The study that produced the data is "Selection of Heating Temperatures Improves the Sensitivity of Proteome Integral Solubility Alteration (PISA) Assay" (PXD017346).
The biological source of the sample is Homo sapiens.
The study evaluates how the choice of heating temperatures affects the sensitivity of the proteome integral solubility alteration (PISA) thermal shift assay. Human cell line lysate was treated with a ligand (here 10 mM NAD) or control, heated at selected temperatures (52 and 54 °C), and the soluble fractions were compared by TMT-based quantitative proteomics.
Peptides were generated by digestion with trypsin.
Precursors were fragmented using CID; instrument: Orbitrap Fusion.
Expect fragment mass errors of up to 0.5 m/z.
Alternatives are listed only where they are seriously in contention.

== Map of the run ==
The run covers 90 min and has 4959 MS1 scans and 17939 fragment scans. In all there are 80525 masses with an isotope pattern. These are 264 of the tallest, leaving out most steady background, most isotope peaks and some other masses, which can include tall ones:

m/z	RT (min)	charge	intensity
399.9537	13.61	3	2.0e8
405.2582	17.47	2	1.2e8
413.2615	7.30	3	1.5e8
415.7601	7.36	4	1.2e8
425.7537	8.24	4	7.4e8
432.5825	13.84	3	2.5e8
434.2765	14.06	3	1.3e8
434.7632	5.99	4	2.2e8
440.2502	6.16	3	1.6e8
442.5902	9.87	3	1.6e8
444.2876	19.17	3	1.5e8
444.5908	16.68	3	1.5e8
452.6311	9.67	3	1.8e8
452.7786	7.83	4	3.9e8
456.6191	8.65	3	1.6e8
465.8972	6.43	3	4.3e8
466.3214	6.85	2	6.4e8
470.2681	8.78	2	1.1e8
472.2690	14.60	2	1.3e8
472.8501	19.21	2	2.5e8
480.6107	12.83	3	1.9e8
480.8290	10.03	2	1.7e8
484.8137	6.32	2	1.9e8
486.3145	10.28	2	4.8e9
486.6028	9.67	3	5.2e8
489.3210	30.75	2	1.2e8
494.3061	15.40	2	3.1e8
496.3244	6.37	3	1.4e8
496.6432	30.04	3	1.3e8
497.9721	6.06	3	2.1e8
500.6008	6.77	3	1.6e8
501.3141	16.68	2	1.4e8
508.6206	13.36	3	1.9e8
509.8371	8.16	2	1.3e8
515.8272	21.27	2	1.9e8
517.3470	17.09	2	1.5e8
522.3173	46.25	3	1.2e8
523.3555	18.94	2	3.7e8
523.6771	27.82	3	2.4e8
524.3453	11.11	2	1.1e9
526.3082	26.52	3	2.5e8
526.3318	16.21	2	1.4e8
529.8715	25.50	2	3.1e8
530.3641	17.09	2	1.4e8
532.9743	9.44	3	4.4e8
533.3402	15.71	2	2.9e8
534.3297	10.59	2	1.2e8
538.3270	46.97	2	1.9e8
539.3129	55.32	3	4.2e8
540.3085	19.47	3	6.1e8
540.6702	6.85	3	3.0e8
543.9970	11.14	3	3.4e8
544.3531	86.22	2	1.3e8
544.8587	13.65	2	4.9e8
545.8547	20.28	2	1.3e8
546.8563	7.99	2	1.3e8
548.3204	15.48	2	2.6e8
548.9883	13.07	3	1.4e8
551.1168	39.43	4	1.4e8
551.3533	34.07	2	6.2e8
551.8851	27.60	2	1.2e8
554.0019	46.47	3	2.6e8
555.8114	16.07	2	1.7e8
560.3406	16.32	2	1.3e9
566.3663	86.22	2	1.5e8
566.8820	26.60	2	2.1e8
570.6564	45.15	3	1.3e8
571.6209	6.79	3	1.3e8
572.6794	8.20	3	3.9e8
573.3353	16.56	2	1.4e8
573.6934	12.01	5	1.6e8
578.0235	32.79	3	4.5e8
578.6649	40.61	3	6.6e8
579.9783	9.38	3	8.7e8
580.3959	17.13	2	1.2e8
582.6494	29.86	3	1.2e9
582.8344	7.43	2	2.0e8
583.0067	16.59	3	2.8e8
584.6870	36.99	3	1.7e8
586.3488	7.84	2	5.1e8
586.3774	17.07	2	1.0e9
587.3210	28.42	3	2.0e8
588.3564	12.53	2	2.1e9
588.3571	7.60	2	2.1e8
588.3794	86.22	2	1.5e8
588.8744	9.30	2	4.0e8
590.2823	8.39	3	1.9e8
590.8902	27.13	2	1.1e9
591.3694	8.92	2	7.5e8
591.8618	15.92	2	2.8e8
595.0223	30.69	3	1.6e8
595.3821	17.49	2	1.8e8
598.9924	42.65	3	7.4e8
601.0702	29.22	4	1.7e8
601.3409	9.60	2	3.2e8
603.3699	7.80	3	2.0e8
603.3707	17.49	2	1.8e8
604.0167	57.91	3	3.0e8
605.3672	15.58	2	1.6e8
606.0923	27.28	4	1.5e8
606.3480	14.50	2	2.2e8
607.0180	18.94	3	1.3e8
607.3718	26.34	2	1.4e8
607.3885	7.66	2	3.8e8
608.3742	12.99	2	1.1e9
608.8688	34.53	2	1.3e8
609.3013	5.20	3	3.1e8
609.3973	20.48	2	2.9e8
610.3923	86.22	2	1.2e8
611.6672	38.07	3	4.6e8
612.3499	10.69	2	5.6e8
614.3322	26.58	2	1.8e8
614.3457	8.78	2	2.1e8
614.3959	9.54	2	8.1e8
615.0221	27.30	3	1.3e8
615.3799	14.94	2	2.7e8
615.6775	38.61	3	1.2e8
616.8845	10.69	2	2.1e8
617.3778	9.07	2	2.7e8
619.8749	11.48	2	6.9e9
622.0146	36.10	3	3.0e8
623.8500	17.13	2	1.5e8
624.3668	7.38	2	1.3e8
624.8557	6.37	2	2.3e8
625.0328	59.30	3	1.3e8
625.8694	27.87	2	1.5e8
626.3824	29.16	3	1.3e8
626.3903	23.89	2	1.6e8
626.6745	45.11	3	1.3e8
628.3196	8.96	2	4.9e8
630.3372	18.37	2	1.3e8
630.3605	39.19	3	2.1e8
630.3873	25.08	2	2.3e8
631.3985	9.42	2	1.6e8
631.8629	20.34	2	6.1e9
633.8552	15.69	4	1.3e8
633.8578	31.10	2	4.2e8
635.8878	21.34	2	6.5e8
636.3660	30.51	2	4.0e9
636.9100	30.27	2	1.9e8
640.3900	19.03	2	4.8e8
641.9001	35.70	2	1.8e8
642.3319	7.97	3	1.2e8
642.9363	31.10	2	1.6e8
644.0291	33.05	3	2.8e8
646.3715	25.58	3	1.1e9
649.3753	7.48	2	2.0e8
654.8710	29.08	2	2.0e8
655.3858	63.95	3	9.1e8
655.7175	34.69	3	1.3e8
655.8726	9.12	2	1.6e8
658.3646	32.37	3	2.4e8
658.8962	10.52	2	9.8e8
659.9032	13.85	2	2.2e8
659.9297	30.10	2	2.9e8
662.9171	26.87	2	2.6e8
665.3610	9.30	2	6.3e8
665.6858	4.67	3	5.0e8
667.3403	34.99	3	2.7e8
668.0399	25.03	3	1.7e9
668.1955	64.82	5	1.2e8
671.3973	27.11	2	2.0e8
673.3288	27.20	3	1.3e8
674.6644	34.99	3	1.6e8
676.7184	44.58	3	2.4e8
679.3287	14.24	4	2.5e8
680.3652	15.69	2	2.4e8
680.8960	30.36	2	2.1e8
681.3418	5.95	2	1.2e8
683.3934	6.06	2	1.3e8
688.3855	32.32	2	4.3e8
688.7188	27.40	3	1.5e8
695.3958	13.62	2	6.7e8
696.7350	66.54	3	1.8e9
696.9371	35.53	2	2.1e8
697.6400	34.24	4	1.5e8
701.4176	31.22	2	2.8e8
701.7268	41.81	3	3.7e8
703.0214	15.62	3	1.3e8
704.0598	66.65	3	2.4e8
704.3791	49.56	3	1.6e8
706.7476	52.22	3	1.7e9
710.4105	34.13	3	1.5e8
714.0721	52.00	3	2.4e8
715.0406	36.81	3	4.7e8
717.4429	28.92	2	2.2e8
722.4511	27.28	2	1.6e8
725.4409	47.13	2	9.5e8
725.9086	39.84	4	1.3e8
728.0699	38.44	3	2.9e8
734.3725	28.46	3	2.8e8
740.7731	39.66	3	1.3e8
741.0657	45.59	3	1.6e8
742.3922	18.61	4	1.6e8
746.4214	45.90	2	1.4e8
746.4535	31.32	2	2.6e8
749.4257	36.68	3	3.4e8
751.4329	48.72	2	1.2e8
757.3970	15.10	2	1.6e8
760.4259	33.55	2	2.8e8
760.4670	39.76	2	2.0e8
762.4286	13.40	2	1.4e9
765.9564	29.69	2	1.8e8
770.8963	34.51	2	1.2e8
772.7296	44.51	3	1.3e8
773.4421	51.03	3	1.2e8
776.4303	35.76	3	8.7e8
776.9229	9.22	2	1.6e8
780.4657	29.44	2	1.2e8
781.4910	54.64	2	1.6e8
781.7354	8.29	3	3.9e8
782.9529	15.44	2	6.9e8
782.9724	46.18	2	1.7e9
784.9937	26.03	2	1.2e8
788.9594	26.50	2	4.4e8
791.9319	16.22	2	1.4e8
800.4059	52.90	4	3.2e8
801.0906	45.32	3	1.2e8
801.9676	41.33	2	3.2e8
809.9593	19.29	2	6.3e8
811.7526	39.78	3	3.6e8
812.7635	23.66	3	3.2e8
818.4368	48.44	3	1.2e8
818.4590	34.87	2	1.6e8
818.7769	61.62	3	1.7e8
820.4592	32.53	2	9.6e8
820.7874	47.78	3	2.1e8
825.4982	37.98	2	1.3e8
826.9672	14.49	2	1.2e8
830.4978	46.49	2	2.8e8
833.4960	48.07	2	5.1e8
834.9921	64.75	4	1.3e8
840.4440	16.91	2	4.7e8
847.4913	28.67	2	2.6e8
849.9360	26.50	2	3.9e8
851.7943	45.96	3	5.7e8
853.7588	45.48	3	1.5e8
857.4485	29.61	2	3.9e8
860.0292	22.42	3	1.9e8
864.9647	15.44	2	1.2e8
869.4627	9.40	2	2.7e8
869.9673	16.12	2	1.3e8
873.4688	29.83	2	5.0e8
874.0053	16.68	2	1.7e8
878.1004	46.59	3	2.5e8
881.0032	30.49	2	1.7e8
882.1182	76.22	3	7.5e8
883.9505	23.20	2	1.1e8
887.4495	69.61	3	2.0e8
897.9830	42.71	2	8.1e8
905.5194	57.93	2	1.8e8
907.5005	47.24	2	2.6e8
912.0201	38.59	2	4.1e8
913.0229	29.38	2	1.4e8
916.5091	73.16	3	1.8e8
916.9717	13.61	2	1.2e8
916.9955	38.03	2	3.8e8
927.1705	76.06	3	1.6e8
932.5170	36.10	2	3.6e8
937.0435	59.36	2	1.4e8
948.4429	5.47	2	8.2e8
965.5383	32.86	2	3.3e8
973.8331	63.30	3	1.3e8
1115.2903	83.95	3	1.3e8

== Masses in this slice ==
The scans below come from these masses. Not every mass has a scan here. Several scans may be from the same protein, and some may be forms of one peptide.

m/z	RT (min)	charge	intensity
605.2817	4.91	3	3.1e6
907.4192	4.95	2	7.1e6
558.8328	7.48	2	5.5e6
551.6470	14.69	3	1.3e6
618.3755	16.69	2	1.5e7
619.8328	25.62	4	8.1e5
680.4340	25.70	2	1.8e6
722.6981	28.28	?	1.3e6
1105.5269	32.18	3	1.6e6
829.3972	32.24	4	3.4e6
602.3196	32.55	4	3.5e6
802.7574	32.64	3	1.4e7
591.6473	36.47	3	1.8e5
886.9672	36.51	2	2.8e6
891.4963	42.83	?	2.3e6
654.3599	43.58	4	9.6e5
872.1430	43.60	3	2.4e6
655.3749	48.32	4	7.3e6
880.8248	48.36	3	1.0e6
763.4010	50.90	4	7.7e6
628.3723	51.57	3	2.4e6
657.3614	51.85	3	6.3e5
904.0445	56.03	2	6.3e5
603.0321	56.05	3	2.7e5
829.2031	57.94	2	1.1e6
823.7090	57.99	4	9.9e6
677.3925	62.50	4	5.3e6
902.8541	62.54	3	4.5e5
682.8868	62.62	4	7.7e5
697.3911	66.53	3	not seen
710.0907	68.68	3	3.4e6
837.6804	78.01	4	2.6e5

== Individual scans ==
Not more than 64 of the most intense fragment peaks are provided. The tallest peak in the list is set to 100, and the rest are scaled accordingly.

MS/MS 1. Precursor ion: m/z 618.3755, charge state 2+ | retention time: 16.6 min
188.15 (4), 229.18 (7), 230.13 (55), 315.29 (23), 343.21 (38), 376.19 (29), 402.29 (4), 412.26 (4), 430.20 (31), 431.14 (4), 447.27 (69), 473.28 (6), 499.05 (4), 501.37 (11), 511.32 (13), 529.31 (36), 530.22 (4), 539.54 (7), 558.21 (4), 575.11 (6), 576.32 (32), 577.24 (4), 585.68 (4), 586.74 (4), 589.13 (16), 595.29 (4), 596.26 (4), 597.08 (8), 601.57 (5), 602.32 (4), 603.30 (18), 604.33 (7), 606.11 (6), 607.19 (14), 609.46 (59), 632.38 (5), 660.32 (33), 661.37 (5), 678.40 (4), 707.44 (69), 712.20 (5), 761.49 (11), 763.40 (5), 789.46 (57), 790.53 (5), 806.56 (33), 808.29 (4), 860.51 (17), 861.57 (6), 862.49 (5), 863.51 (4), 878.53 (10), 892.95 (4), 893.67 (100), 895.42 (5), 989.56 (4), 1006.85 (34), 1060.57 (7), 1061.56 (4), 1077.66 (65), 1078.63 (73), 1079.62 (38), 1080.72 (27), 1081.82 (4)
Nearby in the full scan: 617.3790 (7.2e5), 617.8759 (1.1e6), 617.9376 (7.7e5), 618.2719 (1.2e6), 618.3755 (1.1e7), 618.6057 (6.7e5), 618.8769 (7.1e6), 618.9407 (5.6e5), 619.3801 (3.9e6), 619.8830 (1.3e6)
Annotation: y1+ = 376.19, y2+ = 447.27, y3+ = 576.32, y4+ = 707.44, y5+ = 806.56, y6+ = 893.67, b1+ = 343.21, b2+ = 430.20, b3+ = 529.31, b4+ = 660.32, b5+ = 789.46, b6+ = 860.51, b2-H2O+ = 412.26, b3-H2O+ = 511.32, a1+ = 315.29, a2+ = 402.29, a3+ = 501.37, a4+ = 632.38, a5+ = 761.49, p-H2O++ = 609.46, b2+ isotope = 431.14, b3+ isotope = 530.22, y3+ isotope = 577.24, b4+ isotope = 661.37, b5+ isotope = 790.53, b6+ isotope = 861.57
Proposed sequence: [TMT6plex]-LSVMEAK[TMT6plex], 99%

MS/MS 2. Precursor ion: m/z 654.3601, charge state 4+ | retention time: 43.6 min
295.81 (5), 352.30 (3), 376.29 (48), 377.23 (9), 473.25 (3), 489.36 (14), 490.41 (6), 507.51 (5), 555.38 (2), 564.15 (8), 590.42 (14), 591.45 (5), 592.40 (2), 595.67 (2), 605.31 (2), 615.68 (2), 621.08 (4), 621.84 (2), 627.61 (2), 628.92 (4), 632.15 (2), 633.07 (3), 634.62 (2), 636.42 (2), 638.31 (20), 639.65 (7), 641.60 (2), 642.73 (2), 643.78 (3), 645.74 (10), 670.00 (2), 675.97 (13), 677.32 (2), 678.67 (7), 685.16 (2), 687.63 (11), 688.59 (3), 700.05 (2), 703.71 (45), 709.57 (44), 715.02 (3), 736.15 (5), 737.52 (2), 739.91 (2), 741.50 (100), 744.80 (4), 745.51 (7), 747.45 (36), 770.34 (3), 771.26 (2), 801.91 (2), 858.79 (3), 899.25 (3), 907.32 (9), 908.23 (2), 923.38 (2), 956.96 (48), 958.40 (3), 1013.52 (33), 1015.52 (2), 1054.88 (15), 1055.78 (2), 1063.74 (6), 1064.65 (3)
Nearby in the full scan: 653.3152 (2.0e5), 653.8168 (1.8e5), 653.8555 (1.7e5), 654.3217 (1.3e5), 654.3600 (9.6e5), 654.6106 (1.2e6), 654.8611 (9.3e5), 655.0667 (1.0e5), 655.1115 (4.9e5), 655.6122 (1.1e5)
Annotation: y1+ = 376.29, y2+ = 489.36, y3+ = 590.42, y3++ = 295.81, y4++ = 352.30, y10++ = 687.63, y17+++ = 741.50, b4+ = 770.34, b6+ = 1013.52, b7++ = 564.15, b13++ = 907.32, b14++ = 956.96, b16++ = 1063.74, b16-H2O++ or b16-NH3++ = 1054.88, y1+ isotope = 377.23, y2+ isotope = 490.41, y3+ isotope = 591.45, b4+ isotope = 771.26
Proposed sequence: [TMT6plex]-YYTIENLDPSSHYVITLK[TMT6plex], 99%

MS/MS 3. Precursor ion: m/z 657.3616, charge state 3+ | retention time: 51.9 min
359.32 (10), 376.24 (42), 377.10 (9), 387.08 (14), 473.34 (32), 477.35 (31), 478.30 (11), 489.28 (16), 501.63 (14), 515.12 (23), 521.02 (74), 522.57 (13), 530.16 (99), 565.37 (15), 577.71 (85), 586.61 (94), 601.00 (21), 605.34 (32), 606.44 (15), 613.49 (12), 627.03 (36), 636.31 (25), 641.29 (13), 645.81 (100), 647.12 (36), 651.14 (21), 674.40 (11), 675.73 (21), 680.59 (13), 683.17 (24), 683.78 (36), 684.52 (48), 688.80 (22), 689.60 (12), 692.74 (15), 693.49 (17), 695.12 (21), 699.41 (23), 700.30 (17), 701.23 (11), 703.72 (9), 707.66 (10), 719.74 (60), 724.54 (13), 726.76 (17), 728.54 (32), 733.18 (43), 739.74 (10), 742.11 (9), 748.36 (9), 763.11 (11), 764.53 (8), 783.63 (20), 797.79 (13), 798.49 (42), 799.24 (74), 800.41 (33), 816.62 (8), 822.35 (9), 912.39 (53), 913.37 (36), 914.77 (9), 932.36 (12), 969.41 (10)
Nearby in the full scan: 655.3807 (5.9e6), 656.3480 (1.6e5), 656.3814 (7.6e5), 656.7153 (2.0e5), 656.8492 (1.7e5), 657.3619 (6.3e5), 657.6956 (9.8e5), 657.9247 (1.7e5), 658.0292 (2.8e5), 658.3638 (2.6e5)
Annotation: -
Proposed sequence: unidentified

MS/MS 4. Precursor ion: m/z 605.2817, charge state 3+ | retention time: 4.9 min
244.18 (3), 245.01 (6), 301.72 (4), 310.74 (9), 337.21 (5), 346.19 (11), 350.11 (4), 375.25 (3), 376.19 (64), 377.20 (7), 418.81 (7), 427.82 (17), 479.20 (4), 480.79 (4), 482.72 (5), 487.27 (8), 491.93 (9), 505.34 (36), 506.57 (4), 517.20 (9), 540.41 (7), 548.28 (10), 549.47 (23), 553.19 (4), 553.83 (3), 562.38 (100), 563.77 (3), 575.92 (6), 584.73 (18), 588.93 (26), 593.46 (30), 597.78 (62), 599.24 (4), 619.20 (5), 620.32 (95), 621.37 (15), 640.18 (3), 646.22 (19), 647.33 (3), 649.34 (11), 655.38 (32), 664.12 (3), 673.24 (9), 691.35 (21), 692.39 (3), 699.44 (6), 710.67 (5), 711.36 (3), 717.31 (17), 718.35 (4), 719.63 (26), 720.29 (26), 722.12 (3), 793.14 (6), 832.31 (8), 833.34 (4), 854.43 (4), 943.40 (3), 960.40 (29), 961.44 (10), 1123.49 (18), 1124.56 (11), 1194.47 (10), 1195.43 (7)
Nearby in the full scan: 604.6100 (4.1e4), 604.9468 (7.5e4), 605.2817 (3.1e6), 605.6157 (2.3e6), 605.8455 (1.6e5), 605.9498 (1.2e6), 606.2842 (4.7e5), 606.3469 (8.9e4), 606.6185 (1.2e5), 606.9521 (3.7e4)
Annotation: y1+ = 376.19, y2+ = 505.34, y3+ = 620.32, y3++ = 310.74, y4+ = 691.35, y4++ = 346.19, y5+ = 854.43, y5++ = 427.82, y6++ = 491.93, y7++ = 549.47, y8++ = 584.73, y9++ = 649.34, b5+ = 517.20, b6+ = 646.22, b7+ = 717.31, b8+ = 832.31, b9+ = 960.40, b9++ = 480.79, b10+ = 1123.49, b10++ = 562.38, b11+ = 1194.47, b11++ = 597.78, b12++ = 655.38, b13++ = 719.63, y2-H2O+ = 487.27, b7-H2O++ = 350.11, b10-H2O++ = 553.19, b11-H2O++ = 588.93, y1+ isotope = 377.20, y3+ isotope = 621.37, b6+ isotope = 647.33, y4+ isotope = 692.39, b7+ isotope = 718.35, b8+ isotope = 833.34, b9+ isotope = 961.44, b10+ isotope = 1124.56, b11+ isotope = 1195.43
Proposed sequence: TEGTQEADQYADEK[TMT6plex], 99%

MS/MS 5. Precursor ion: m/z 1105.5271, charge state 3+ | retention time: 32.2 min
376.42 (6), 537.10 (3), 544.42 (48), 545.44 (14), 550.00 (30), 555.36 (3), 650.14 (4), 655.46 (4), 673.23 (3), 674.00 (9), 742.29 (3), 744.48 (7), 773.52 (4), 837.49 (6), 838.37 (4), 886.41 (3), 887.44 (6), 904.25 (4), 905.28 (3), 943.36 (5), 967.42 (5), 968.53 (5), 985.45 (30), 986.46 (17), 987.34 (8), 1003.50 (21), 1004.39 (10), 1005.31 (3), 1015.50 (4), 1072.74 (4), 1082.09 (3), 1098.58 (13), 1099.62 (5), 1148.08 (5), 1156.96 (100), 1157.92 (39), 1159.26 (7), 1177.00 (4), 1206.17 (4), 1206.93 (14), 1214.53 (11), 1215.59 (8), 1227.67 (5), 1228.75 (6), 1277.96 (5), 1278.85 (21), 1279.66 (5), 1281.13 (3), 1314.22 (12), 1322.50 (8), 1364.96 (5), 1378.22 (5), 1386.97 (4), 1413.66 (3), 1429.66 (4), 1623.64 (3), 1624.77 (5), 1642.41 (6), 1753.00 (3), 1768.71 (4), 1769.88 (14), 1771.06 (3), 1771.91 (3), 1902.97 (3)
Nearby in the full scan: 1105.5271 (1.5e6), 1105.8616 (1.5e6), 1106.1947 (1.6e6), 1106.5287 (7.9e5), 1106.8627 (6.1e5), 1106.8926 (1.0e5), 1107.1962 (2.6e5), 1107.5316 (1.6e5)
Annotation: y1+ = 376.42, y3+ = 544.42, y5+ = 744.48, y8+ = 1098.58, y8++ = 550.00, y9+ = 1227.67, y11+ = 1413.66, y13++ = 837.49, y17++ = 1072.74, y19++ = 1156.96, y20++ = 1206.17, b10+ = 1003.50, b14+ = 1429.66, y4-H2O+ = 655.46, b7-H2O+ = 742.29, b10-H2O+ = 985.45, y3+ isotope = 545.44, b10-H2O+ isotope = 986.46, b10+ isotope = 1004.39, y8+ isotope = 1099.62
Proposed sequence: TEVEETAGSVPAEELVEMDAEPQEAEPAK[TMT6plex], 99%

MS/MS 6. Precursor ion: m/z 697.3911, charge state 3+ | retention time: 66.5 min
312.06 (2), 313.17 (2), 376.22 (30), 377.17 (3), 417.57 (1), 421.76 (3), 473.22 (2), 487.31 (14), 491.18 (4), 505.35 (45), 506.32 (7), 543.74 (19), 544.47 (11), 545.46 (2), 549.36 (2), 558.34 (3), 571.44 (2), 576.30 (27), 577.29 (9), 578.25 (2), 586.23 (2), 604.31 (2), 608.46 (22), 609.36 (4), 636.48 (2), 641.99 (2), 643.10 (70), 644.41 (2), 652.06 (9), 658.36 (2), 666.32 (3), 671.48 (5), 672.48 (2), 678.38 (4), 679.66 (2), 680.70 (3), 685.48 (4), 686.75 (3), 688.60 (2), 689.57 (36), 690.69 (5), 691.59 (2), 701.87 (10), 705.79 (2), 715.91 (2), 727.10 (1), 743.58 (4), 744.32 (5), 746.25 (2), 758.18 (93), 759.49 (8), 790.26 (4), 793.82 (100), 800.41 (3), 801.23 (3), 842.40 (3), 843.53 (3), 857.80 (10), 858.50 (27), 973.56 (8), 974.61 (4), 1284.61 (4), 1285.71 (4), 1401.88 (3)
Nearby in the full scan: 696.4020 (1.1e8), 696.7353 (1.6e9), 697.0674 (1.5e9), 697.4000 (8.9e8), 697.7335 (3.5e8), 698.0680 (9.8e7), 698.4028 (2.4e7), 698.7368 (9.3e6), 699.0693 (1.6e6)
Annotation: y1+ = 376.22, y2+ = 505.35, y3+ = 576.30, y4+ = 689.57, b3+ = 586.23, b5+ = 842.40, b6+ = 973.56, b7++ = 543.74, b8++ = 608.46, b9++ = 652.06, b10+ = 1401.88, b11++ = 758.18, b12++ = 793.82, y4-H2O+ = 671.48, b9-H2O+ = 1284.61, b9-NH3+ = 1285.71, b9-H2O++ = 643.10, y2-H2O+ or b6++ = 487.31, y1+ isotope = 377.17, y2+ isotope = 506.32, y3+ isotope = 577.29, y4-H2O+ isotope = 672.48, y4+ isotope = 690.69, b6+ isotope = 974.61
Proposed sequence: [TMT6plex]-NELQQMLESVIAEK[TMT6plex], 99%

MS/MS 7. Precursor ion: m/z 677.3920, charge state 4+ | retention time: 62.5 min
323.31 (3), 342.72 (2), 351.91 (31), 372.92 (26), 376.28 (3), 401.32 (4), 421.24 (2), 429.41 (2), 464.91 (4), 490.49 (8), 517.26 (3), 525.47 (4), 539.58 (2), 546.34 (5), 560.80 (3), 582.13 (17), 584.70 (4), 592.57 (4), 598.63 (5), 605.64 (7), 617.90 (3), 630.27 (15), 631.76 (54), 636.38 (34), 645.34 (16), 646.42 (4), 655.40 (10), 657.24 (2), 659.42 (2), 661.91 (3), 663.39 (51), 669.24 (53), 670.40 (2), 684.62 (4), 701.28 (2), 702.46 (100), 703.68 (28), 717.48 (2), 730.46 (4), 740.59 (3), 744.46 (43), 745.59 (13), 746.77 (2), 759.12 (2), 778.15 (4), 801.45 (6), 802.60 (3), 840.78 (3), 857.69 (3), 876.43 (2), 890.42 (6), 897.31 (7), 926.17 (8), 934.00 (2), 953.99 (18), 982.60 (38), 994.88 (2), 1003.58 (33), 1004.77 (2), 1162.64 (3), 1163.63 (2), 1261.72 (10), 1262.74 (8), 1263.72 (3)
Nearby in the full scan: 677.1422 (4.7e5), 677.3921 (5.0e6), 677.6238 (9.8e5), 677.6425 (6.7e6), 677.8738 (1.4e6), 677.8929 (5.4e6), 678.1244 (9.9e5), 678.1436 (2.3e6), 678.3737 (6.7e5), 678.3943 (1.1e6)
Annotation: y1+ = 376.28, y3+ = 490.49, y5+ = 702.46, y5++ = 351.91, y6+ = 801.45, b3+ = 517.26, b4+ = 645.34, b5+ = 744.46, b5++ = 372.92, b17++ = 953.99, b18++ = 1003.58, b4+ isotope = 646.42, b5+ isotope = 745.59, y6+ isotope = 802.60
Proposed sequence: [TMT6plex]-TSVQVPSPANGVIEALLVPDGGK[TMT6plex], 99%

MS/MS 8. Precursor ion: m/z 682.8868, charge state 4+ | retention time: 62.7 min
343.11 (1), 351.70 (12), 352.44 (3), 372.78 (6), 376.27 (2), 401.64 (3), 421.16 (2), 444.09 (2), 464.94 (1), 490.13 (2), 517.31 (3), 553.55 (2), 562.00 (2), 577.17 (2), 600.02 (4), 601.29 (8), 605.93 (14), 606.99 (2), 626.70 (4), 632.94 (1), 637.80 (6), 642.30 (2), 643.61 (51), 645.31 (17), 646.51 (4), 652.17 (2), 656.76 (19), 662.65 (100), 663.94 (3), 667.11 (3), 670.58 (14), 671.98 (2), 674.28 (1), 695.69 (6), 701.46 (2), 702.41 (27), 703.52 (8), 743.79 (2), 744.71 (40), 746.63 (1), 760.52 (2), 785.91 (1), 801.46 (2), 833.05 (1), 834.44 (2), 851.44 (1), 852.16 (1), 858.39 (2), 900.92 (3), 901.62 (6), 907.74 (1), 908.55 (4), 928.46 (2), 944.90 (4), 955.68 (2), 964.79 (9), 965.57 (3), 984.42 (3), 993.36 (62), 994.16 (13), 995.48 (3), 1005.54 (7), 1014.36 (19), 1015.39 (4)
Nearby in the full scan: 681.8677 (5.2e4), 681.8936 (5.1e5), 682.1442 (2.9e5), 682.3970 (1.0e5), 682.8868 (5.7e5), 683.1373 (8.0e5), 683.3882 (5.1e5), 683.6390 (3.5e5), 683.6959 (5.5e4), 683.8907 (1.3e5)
Annotation: y1+ = 376.27, y5+ = 702.41, y5++ = 351.70, y16++ = 900.92, y18++ = 993.36, b3+ = 517.31, b4+ = 645.31, b5+ = 744.71, b10++ = 605.93, b17++ = 964.79, b18++ = 1014.36, y5+ isotope = 703.52
Proposed sequence: [TMT6plex]-TSVQVPSPANGVIEALLVPDGGK[TMT6plex] with a sodium ion in place of a proton (+21.982 Da) (unlocalised), 40%

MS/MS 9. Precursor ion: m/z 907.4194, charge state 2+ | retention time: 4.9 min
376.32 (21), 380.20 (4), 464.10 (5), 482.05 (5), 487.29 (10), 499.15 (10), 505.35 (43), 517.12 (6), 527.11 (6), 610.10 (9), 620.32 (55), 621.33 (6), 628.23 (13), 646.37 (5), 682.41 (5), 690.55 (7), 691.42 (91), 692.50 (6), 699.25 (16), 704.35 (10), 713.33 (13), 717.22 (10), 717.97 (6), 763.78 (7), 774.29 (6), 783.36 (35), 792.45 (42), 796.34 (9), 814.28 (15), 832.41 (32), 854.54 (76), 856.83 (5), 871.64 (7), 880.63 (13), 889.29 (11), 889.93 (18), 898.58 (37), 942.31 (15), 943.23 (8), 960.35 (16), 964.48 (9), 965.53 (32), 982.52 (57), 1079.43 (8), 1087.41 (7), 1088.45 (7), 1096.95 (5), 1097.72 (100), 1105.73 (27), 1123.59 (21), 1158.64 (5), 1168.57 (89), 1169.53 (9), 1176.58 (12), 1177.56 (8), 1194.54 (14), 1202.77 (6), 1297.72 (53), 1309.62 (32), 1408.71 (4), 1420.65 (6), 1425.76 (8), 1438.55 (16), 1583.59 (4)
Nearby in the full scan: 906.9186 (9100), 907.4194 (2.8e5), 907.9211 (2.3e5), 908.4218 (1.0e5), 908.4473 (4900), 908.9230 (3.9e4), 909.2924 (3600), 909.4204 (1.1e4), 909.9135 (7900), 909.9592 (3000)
The same neutral mass as scan 4, in a different charge state and at about the same time. Recurring here: scan 4's b9+, b10+, b11+, y1+, y2+, y3+, y4+ and y5+.
Annotation: y1+ = 376.32, y2+ = 505.35, y3+ = 620.32, y4+ = 691.42, y5+ = 854.54, y6+ = 982.52, y7+ = 1097.72, y8+ = 1168.57, y9+ = 1297.72, y10+ = 1425.76, y10++ = 713.33, y12+ = 1583.59, y12++ = 792.45, b5+ = 517.12, b6+ = 646.37, b7+ = 717.22, b8+ = 832.41, b9+ = 960.35, b10+ = 1123.59, b11+ = 1194.54, b12+ = 1309.62, b13+ = 1438.55, y2-H2O+ = 487.29, y6-H2O+ = 964.48, y6-NH3+ = 965.53, y7-H2O+ = 1079.43, y10-NH3+ = 1408.71, y10-H2O++ = 704.35, b5-H2O+ = 499.15, b6-H2O+ = 628.23, b7-H2O+ = 699.25, b8-H2O+ = 814.28, b9-H2O+ = 942.31, b11-H2O+ = 1176.58, b13-H2O+ = 1420.65, p-H2O++ = 898.58, y3+ isotope = 621.33, y4+ isotope = 692.50, b9-H2O+ isotope = 943.23, y8+ isotope = 1169.53
Proposed sequence: TEGTQEADQYADEK[TMT6plex], 99%

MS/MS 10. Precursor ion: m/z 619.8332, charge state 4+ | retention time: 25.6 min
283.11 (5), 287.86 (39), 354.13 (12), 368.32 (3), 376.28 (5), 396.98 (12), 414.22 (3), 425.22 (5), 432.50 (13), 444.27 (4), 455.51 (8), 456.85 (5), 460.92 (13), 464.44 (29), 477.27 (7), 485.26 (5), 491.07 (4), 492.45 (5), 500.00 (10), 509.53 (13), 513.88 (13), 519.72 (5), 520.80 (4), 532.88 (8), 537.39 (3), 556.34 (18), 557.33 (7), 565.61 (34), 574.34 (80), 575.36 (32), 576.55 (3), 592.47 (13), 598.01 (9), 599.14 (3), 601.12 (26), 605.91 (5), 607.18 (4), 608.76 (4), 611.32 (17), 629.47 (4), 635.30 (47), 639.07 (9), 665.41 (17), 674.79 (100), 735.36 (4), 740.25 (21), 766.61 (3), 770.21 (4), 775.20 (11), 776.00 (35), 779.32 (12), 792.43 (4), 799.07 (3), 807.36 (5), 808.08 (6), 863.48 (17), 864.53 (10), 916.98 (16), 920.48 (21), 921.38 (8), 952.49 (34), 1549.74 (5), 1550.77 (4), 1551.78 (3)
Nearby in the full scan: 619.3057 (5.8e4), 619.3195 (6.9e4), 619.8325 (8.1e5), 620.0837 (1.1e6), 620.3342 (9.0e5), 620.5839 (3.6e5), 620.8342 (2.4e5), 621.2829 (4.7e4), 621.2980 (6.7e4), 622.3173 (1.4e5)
Annotation: y1+ = 376.28, y2+ = 477.27, y3+ = 574.34, y3++ = 287.86, y7++ = 464.44, y8++ = 500.00, y9++ = 565.61, y10++ = 601.12, y13++ = 779.32, y14++ = 807.36, b2+ = 444.27, b3+ = 607.18, b4+ = 735.36, b5+ = 792.43, b5++ = 396.98, b6+ = 863.48, b6++ = 432.50, b7+ = 920.48, b7++ = 460.92, b8++ = 509.53, b10++ = 639.07, b11++ = 674.79, b12++ = 740.25, b13+ = 1549.74, y3-H2O+ = 556.34, b13-H2O++ = 766.61, b13++ or b5-NH3+ = 775.20, y3+ isotope = 575.36, b6+ isotope = 864.53, b7+ isotope = 921.38, b13+ isotope = 1550.77
Proposed sequence: [TMT6plex]-TIYQGAGPMQAMAPQGAPTK[TMT6plex], 99%

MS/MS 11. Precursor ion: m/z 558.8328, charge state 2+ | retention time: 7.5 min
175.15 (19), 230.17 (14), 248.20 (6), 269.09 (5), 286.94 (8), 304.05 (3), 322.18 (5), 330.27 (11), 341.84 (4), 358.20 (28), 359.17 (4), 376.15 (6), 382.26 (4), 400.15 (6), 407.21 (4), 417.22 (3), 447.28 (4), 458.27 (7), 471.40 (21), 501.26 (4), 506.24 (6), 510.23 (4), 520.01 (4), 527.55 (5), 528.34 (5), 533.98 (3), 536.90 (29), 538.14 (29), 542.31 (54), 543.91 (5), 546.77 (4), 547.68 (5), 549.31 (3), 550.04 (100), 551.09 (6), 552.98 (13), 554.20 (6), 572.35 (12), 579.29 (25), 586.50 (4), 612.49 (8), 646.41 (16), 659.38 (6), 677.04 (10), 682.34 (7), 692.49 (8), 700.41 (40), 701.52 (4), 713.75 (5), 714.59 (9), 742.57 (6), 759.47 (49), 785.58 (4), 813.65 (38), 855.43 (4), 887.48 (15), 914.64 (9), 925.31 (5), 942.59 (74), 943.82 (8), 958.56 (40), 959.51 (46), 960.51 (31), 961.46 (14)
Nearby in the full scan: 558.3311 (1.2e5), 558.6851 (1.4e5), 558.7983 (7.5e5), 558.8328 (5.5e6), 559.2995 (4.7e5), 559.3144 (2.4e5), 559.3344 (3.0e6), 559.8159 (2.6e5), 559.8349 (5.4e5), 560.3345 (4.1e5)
Annotation: y1+ = 175.15, y2+ = 304.05, y3+ = 417.22, y5+ = 646.41, y6+ = 759.47, b1+ = 358.20, b2+ = 471.40, b3+ = 572.35, b4+ = 700.41, b5+ = 813.65, b6+ = 942.59, y3-NH3+ = 400.15, y4-NH3+ = 528.34, b4-H2O+ = 682.34, a1+ = 330.27, a5+ = 785.58, p-H2O++ = 550.04, b1+ isotope = 359.17, b4+ isotope = 701.52
Proposed sequence: [TMT6plex]-QLTQLER, 98%

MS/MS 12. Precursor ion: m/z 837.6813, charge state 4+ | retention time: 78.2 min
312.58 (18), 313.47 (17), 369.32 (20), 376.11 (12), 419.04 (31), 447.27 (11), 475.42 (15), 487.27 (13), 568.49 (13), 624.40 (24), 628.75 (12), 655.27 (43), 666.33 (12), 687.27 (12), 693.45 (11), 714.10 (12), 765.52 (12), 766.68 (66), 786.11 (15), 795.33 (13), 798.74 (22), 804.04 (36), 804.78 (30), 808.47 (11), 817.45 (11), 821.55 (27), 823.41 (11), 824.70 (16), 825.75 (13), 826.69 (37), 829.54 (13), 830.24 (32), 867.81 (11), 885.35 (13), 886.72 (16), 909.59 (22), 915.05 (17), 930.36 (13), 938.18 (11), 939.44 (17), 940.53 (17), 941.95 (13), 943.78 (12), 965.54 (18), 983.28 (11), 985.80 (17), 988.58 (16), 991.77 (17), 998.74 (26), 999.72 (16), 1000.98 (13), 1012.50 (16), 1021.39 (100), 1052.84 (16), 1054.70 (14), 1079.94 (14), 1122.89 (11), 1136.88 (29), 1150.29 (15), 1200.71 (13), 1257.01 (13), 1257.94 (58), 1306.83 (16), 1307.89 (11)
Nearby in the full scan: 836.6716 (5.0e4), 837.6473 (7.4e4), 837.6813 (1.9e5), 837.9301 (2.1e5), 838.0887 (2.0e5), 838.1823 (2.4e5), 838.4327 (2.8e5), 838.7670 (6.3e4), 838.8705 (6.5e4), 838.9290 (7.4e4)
Annotation: y5+ = 693.45, y7+ = 939.44, y14++ = 915.05, y20++ = 1257.01, b3+ = 487.27, b4+ = 624.40, b4++ = 312.58, b5++ = 369.32, b6++ = 419.04, b10++ = 655.27, b15++ = 941.95, b16++ = 998.74, y6-NH3+ = 823.41
Proposed sequence: [TMT6plex]-DAAHLVNQDDPNVLEIWNLVFIQYNR plus a sodium ion in place of a proton (+21.982 Da), site not determined, 90%

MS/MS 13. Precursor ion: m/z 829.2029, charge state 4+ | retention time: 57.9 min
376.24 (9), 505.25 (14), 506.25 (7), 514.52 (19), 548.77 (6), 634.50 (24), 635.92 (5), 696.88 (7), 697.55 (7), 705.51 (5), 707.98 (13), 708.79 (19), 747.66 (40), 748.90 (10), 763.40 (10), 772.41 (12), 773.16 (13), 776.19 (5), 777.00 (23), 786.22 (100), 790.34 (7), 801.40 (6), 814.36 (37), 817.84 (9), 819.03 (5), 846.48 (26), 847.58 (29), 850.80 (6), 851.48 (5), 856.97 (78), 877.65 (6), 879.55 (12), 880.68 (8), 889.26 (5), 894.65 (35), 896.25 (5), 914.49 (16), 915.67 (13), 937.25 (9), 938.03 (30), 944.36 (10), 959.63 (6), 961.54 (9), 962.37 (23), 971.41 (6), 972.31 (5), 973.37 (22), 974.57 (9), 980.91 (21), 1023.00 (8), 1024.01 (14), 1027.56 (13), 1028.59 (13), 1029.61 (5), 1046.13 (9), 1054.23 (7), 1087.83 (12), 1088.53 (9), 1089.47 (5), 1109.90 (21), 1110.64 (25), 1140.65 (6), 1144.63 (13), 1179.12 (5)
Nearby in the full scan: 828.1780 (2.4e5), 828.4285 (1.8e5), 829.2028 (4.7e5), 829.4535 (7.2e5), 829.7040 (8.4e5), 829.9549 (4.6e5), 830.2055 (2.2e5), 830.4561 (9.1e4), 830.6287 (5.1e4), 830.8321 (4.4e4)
Annotation: y1+ = 376.24, y2+ = 505.25, y4+ = 747.66, y5+ = 846.48, y6+ = 959.63, y7++ = 548.77, y11++ = 696.88, y13++ = 817.84, y15++ = 944.36, y17++ = 1023.00, y18++ = 1087.83, b7+ = 914.49, b8+ = 1027.56, b9+ = 1140.65, b16++ = 961.54, a6+ = 772.41
Proposed sequence: [TMT6plex]-VLGETANILETGETLEPAGAHLVLEEK[TMT6plex] with a sodium ion in place of a proton (+21.982 Da); the site is not settled, 90%

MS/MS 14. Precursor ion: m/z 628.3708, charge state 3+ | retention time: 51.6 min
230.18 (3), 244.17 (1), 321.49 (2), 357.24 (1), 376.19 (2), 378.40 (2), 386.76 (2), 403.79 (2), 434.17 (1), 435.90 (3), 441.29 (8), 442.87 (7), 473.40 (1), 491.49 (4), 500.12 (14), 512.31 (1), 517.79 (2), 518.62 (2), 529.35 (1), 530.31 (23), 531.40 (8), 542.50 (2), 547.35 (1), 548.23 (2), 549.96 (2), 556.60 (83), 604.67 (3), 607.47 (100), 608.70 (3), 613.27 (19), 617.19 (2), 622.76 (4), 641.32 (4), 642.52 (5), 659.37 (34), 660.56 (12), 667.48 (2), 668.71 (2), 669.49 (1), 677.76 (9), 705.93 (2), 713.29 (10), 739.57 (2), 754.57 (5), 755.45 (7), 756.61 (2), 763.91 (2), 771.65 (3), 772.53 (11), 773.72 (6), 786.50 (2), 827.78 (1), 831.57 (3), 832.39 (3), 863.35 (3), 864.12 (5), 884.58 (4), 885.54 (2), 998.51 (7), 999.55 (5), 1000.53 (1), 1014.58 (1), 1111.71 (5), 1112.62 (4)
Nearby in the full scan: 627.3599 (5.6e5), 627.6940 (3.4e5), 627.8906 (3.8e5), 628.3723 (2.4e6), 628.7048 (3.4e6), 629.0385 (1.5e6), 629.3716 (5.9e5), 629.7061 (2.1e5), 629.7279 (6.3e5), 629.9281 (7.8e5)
Annotation: -
Proposed sequence: no confident match

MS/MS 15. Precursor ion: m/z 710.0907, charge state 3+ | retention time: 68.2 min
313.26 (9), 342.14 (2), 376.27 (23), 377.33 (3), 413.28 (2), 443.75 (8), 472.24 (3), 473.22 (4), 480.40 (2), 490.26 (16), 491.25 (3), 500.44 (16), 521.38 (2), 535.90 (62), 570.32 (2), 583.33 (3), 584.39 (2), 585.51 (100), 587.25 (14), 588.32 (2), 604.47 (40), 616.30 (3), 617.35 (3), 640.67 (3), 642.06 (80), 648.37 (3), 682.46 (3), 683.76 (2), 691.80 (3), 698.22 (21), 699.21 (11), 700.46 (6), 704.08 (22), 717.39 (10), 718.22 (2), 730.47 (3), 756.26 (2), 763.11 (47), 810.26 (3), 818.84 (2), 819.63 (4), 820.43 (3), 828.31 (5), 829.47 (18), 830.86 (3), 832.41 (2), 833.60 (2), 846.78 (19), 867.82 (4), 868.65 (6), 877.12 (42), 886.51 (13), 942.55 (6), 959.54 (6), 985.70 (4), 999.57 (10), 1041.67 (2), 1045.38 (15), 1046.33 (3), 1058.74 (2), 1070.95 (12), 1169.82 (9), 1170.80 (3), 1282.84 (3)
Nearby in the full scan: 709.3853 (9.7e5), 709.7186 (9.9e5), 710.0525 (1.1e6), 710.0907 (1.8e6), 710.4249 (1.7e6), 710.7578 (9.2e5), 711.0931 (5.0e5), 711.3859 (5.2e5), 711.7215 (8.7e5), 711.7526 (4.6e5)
Annotation: y1+ = 376.27, y2+ = 490.26, y3+ = 604.47, y4+ = 717.39, y5+ = 846.78, y6+ = 959.54, y6++ = 480.40, y7+ = 1058.74, b5+ = 730.47, b6+ = 829.47, b7+ = 886.51, b8+ = 999.57, b8++ = 500.44, b9++ = 535.90, b10+ = 1169.82, b10++ = 585.51, b11+ = 1282.84, b11++ = 642.06, b13++ = 763.11, b15++ = 877.12, y3-NH3+ = 587.25, y6-NH3+ = 942.55, y7-NH3+ = 1041.67, p-H2O+++ = 704.08, y1+ isotope = 377.33, y2+ isotope = 491.25, y3-NH3+ isotope = 588.32, y4+ isotope = 718.22, b10+ isotope = 1170.80
Proposed sequence: [TMT6plex]-C[Carbamidomethyl]VGALVGLAVLELNNK[TMT6plex], 99%

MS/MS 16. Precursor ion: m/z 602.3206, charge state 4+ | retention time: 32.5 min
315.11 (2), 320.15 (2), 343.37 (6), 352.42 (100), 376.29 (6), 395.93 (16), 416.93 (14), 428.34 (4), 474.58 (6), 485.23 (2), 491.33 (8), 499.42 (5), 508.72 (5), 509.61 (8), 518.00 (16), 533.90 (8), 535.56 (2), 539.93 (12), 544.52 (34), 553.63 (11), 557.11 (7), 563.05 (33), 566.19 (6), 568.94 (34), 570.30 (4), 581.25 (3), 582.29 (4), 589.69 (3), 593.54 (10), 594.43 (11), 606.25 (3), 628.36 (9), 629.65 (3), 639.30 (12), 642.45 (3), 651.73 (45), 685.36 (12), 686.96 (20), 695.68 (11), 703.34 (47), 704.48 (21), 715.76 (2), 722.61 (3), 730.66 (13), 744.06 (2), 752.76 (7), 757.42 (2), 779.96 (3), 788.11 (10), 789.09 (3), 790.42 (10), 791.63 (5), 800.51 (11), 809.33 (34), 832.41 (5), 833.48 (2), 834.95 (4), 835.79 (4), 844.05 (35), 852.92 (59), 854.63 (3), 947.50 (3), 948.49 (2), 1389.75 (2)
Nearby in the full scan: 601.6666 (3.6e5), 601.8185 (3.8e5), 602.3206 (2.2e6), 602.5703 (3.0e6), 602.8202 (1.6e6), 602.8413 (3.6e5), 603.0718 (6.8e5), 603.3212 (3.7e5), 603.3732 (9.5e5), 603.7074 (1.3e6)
Annotation: y1+ = 376.29, y2+ = 491.33, y3+ = 606.25, y4+ = 703.34, y4++ = 352.42, y5+ = 790.42, y5++ = 395.93, y7++ = 509.61, y9++ = 594.43, y10++ = 651.73, y11++ = 686.96, y12++ = 730.66, y13++ = 788.11, b2+ = 428.34, b3+ = 499.42, b4+ = 628.36, b5+ = 685.36, b6+ = 832.41, b6++ = 416.93, b7+ = 947.50, b8++ = 518.00, b9++ = 553.63, b11++ = 639.30, b12+ = 1389.75, b12++ = 695.68, b14++ = 809.33, b15++ = 852.92, b9-H2O++ = 544.52, y4+ isotope = 704.48, b6+ isotope = 833.48
Proposed sequence: [TMT6plex]-VVAEGFDSANGINISPDDK[TMT6plex], 99%

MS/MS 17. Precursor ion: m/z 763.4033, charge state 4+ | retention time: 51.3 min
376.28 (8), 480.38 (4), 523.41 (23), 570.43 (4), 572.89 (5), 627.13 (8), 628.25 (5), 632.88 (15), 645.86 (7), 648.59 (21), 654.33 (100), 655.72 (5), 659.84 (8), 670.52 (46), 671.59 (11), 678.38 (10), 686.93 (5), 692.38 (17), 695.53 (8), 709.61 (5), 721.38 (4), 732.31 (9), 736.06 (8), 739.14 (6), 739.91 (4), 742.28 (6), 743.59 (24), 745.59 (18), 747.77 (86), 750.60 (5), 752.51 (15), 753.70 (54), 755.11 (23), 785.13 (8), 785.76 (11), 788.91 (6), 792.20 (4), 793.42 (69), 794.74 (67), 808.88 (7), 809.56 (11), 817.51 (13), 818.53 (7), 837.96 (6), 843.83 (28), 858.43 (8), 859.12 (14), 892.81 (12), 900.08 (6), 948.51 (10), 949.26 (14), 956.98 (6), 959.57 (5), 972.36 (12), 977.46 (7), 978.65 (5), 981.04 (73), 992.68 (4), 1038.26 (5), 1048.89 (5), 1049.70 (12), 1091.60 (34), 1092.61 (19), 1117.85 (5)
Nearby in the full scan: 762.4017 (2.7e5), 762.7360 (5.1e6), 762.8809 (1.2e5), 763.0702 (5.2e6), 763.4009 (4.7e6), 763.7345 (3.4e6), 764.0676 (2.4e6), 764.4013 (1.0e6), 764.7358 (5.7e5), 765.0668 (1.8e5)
Annotation: y1+ = 376.28, y2+ = 523.41, y3+ = 670.52, y4+ = 817.51, y7++ = 570.43, y9++ = 695.53, y10++ = 752.51, y12++ = 858.43, y14+++ = 654.33, y15+++ = 692.38, y17+++ = 753.70, b4+ = 678.38, b5+ = 793.42, b7+ = 977.46, b8+ = 1091.60, b14++ = 900.08, b18++ = 1117.85, b18+++ = 745.59, b19+++ = 794.74, b21+++ = 892.81, b7-H2O+ = 959.57, y3+ isotope = 671.59, y4+ isotope = 818.53, b7+ isotope = 978.65, b8+ isotope = 1092.61
Proposed sequence: [TMT6plex]-AYTIDPSNPM[Oxidation]VLNHLANHFFFK[TMT6plex], 99%

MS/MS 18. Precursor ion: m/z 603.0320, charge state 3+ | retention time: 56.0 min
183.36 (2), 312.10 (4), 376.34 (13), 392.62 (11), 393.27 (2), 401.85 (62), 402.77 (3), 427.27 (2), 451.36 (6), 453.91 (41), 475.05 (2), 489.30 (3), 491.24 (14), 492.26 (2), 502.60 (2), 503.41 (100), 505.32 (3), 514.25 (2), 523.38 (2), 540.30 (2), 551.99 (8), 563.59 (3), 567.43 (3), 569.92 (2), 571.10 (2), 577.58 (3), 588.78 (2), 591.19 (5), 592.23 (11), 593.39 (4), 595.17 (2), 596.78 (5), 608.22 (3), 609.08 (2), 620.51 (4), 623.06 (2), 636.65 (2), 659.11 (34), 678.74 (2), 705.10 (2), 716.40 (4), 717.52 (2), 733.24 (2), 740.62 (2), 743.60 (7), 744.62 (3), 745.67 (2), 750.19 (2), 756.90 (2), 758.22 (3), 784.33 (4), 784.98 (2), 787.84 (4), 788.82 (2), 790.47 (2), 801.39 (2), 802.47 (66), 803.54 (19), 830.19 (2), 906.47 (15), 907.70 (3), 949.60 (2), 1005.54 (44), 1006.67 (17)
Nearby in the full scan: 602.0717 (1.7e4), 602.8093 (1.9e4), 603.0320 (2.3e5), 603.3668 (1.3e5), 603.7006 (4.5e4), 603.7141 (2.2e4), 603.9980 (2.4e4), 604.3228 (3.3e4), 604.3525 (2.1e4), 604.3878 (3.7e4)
Annotation: y1+ = 376.34, y2+ = 491.24, y3+ = 592.23, y5+ = 802.47, y5++ = 401.85, y6++ = 451.36, b6+ = 906.47, b6++ = 453.91, b7+ = 1005.54, b7++ = 503.41, b10++ = 659.11, b11++ = 716.40, y2+ isotope = 492.26, y3+ isotope = 593.39, y5+ isotope = 803.54, b7+ isotope = 1006.67
Proposed sequence: [TMT6plex]-LMGVIYVPLTDK[TMT6plex], 99%

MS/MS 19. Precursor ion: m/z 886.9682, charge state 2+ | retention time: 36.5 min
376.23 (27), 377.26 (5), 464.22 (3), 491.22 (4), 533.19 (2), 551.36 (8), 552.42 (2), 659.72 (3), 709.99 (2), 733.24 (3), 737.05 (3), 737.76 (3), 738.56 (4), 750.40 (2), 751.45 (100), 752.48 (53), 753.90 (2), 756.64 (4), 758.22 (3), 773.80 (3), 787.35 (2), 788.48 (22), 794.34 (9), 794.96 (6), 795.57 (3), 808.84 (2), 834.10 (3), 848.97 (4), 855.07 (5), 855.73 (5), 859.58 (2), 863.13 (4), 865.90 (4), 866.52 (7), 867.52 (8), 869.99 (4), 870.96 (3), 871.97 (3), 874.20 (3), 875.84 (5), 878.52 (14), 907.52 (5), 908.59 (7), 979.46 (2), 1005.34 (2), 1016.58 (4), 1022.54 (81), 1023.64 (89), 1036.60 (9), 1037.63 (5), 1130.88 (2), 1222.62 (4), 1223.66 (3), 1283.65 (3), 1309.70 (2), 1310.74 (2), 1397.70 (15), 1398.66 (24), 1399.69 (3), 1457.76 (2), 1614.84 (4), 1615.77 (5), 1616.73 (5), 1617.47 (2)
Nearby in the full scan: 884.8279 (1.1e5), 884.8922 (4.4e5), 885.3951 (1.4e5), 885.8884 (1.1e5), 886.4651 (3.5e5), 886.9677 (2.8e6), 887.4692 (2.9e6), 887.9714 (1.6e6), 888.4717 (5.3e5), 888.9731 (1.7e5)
Annotation: y1+ = 376.23, y2+ = 491.22, y4+ = 751.45, y5+ = 866.52, y7+ = 1036.60, y8+ = 1222.62, y9+ = 1309.70, b2+ = 464.22, b3+ = 551.36, b5+ = 794.34, b6+ = 907.52, b7+ = 1022.54, b10+ = 1397.70, y1+ isotope = 377.26, b3+ isotope = 552.42, y4+ isotope = 752.48, y7+ isotope = 1037.63, y8+ isotope = 1223.66, y9+ isotope = 1310.74
Proposed sequence: [TMT6plex]-SFSWGIDPYDK[TMT6plex], 99%

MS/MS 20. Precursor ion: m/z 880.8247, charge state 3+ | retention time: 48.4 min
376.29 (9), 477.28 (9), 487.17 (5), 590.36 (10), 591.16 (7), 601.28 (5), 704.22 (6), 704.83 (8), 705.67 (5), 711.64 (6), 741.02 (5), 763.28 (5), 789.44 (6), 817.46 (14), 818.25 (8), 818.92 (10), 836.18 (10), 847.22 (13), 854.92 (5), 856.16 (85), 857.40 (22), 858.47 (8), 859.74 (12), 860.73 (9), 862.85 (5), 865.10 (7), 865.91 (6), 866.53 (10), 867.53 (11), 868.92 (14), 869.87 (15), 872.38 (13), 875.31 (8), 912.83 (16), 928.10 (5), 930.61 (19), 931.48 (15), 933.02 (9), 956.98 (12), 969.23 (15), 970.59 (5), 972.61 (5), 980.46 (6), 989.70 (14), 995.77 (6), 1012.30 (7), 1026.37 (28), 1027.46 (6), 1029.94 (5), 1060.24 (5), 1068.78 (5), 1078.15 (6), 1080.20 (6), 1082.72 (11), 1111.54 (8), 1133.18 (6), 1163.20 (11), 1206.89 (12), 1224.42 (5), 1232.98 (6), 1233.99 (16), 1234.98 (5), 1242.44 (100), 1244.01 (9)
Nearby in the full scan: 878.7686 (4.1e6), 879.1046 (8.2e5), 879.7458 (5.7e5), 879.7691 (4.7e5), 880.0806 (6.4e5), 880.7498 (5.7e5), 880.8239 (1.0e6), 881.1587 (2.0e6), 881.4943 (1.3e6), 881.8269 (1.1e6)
Annotation: y1+ = 376.29, y2+ = 477.28, y3+ = 590.36, y5+ = 817.46, y6+ = 930.61, y13++ = 836.18, y15++ = 928.10, y16++ = 956.98, b3+ = 487.17, b4+ = 601.28, b8+ = 970.59, b15++ = 856.16, b16++ = 912.83, b17++ = 969.23, b18++ = 1026.37, b19++ = 1082.72, b20++ = 1133.18
Proposed sequence: [TMT6plex]-SGLNQGAISTLQSSDILNLTK[TMT6plex] + a sodium ion in place of a proton (+21.982 Da) (site open), 90%

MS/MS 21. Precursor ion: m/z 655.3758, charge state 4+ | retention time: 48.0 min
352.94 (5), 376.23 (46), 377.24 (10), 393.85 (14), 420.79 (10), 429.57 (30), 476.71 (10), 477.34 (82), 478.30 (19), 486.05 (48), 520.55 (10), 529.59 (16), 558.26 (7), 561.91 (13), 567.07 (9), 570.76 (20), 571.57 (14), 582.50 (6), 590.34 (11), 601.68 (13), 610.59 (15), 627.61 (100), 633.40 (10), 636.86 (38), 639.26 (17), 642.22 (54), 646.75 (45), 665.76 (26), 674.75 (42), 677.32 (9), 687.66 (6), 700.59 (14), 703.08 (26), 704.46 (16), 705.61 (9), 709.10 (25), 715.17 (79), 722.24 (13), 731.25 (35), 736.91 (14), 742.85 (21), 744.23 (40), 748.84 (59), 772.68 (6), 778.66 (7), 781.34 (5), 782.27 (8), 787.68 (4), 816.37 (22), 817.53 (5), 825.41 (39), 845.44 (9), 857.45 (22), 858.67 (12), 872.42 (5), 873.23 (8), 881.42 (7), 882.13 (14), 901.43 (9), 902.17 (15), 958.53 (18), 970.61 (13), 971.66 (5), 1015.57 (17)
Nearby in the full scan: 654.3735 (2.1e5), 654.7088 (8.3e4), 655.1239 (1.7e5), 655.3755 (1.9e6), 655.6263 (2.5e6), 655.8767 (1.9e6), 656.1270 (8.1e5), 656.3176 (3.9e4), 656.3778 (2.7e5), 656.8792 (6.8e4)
Relative to scan 20, this peptide measures about 21.98 Da lighter. Shared peaks include that scan's b8+, y1+, y2+ and y3+. Moved by the same mass, divided by the ion's charge: scan 20's b16++ to 901.43, y13++ to 825.41.
Annotation: y1+ = 376.23, y2+ = 477.34, y3+ = 590.34, y4+ = 704.46, y4++ = 352.94, y8++ = 567.07, y9++ = 610.59, y10++ = 674.75, y11++ = 731.25, y12++ = 781.34, y13++ = 825.41, y14++ = 881.42, b7+ = 857.45, b8+ = 970.61, b11++ = 636.86, b12++ = 700.59, b13++ = 744.23, b14++ = 787.68, b16++ = 901.43, y14-H2O++ = 872.42, b11-H2O++ = 627.61, b14-H2O++ = 778.66, y1+ isotope = 377.24, y2+ isotope = 478.30, y4+ isotope = 705.61, b8+ isotope = 971.66
Proposed sequence: [TMT6plex]-SGLNQGAISTLQSSDILNLTK[TMT6plex], 99%

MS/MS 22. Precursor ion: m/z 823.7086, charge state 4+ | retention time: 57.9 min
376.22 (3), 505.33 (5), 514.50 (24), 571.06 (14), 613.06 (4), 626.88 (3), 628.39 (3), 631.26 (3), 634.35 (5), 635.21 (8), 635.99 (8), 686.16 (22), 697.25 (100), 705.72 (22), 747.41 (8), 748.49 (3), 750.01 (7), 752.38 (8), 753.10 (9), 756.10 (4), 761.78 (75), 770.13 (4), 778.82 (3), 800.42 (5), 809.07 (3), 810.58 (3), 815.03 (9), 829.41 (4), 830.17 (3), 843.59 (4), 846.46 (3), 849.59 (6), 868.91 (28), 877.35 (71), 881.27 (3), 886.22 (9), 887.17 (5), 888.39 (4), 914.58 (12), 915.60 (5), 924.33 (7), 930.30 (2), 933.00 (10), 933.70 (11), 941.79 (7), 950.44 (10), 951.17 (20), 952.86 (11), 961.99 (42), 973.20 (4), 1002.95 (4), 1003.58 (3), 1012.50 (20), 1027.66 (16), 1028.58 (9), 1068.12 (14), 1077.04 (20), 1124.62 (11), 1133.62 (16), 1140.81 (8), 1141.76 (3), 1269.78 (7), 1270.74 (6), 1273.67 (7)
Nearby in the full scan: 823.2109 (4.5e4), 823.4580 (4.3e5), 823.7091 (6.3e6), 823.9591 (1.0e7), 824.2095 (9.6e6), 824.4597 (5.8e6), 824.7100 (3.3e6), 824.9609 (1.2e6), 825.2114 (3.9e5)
Relative to scan 13, the neutral mass is about 21.98 Da lighter. Recurring here: scan 13's b7+, b8+, b9+, y1+, y2+, y4+, y5+ and y11++. Shifted by that mass, divided by the ion's charge: that scan's b16++ to 950.44, y15++ to 933.00, y17++ to 1012.50, y18++ to 1077.04.
Annotation: y1+ = 376.22, y2+ = 505.33, y3+ = 634.35, y4+ = 747.41, y5+ = 846.46, y11++ = 697.25, y12++ = 761.78, y14++ = 868.91, y15++ = 933.00, y16++ = 961.99, y17++ = 1012.50, y18++ = 1077.04, b4+ = 628.39, b6+ = 800.42, b7+ = 914.58, b8+ = 1027.66, b8++ = 514.50, b9+ = 1140.81, b9++ = 571.06, b10+ = 1269.78, b11++ = 686.16, b15++ = 886.22, b16++ = 950.44, b15-H2O++ = 877.35, y4+ isotope = 748.49, b7+ isotope = 915.60, b8+ isotope = 1028.58, b9+ isotope = 1141.76, b10+ isotope = 1270.74
Proposed sequence: [TMT6plex]-VLGETANILETGETLEPAGAHLVLEEK[TMT6plex], 99%

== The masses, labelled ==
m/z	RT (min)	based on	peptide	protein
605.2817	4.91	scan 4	TEGTQEADQYADEK[TMT6plex]	AKAP12
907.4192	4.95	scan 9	TEGTQEADQYADEK[TMT6plex]	AKAP12
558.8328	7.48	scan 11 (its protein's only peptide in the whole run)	[TMT6plex]-QLTQLER	CIBAR1 (rests on one peptide)
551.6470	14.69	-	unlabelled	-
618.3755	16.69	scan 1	[TMT6plex]-LSVMEAK[TMT6plex]	AARS1
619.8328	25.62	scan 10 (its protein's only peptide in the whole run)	[TMT6plex]-TIYQGAGPMQAMAPQGAPTK[TMT6plex]	RC3H1 (rests on one peptide)
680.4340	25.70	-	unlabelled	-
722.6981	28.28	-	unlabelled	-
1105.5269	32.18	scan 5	TEVEETAGSVPAEELVEMDAEPQEAEPAK[TMT6plex]	AKAP12
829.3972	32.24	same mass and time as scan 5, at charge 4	TEVEETAGSVPAEELVEMDAEPQEAEPAK[TMT6plex]	AKAP12
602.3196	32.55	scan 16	[TMT6plex]-VVAEGFDSANGINISPDDK[TMT6plex]	PON2
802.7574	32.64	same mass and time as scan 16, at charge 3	[TMT6plex]-VVAEGFDSANGINISPDDK[TMT6plex]	PON2
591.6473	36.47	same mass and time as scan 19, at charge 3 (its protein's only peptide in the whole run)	[TMT6plex]-SFSWGIDPYDK[TMT6plex]	SORL1 (rests on one peptide)
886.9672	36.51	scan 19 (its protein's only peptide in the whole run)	[TMT6plex]-SFSWGIDPYDK[TMT6plex]	SORL1 (rests on one peptide)
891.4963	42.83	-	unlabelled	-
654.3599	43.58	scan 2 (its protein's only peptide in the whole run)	[TMT6plex]-YYTIENLDPSSHYVITLK[TMT6plex]	NEO1 (rests on one peptide)
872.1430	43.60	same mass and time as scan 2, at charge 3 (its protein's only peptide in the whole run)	[TMT6plex]-YYTIENLDPSSHYVITLK[TMT6plex]	NEO1 (rests on one peptide)
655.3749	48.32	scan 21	[TMT6plex]-SGLNQGAISTLQSSDILNLTK[TMT6plex]	HECTD1
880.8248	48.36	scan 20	[TMT6plex]-SGLNQGAISTLQSSDILNLTK[TMT6plex], carrying a sodium ion in place of a proton (+21.982 Da) at an undetermined site	HECTD1
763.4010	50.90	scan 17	[TMT6plex]-AYTIDPSNPM[Oxidation]VLNHLANHFFFK[TMT6plex]	CTR9
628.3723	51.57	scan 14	unlabelled	-
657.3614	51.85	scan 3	unlabelled	-
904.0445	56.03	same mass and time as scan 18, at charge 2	[TMT6plex]-LMGVIYVPLTDK[TMT6plex]	PCMT1
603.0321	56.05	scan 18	[TMT6plex]-LMGVIYVPLTDK[TMT6plex]	PCMT1
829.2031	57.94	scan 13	[TMT6plex]-VLGETANILETGETLEPAGAHLVLEEK[TMT6plex] + a sodium ion in place of a proton (+21.982 Da) (site open)	AKAP12
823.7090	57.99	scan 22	[TMT6plex]-VLGETANILETGETLEPAGAHLVLEEK[TMT6plex]	AKAP12
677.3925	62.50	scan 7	[TMT6plex]-TSVQVPSPANGVIEALLVPDGGK[TMT6plex]	DLST
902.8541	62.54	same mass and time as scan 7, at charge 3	[TMT6plex]-TSVQVPSPANGVIEALLVPDGGK[TMT6plex]	DLST
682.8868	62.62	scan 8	[TMT6plex]-TSVQVPSPANGVIEALLVPDGGK[TMT6plex] with a sodium ion in place of a proton (+21.982 Da); the site is not settled (only a guess)	DLST, if the peptide is right
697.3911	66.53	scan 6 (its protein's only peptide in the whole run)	[TMT6plex]-NELQQMLESVIAEK[TMT6plex]	CENPE (rests on one peptide)
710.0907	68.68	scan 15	[TMT6plex]-C[Carbamidomethyl]VGALVGLAVLELNNK[TMT6plex]	CTR9
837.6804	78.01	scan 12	[TMT6plex]-DAAHLVNQDDPNVLEIWNLVFIQYNR + a sodium ion in place of a proton (+21.982 Da) (site open)	AARS1

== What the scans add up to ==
- Scans 1 and 12: 2 peptides of Alanine--tRNA ligase, cytoplasmic (AARS1, P49588). These scans cover residues 199-224 and 774-780 of its 968 residues.
- Scans 4, 5, 9, 13 and 22: 3 peptides of A-kinase anchor protein 12 (AKAP12, Q02952). These scans cover residues 433-461, 1261-1274 and 1430-1456 of its 1782 residues.
- Scans 15 and 17: 2 peptides of RNA polymerase-associated protein CTR9 homolog (CTR9, Q6PD62). These scans cover residues 231-246 and 261-282 of its 1173 residues.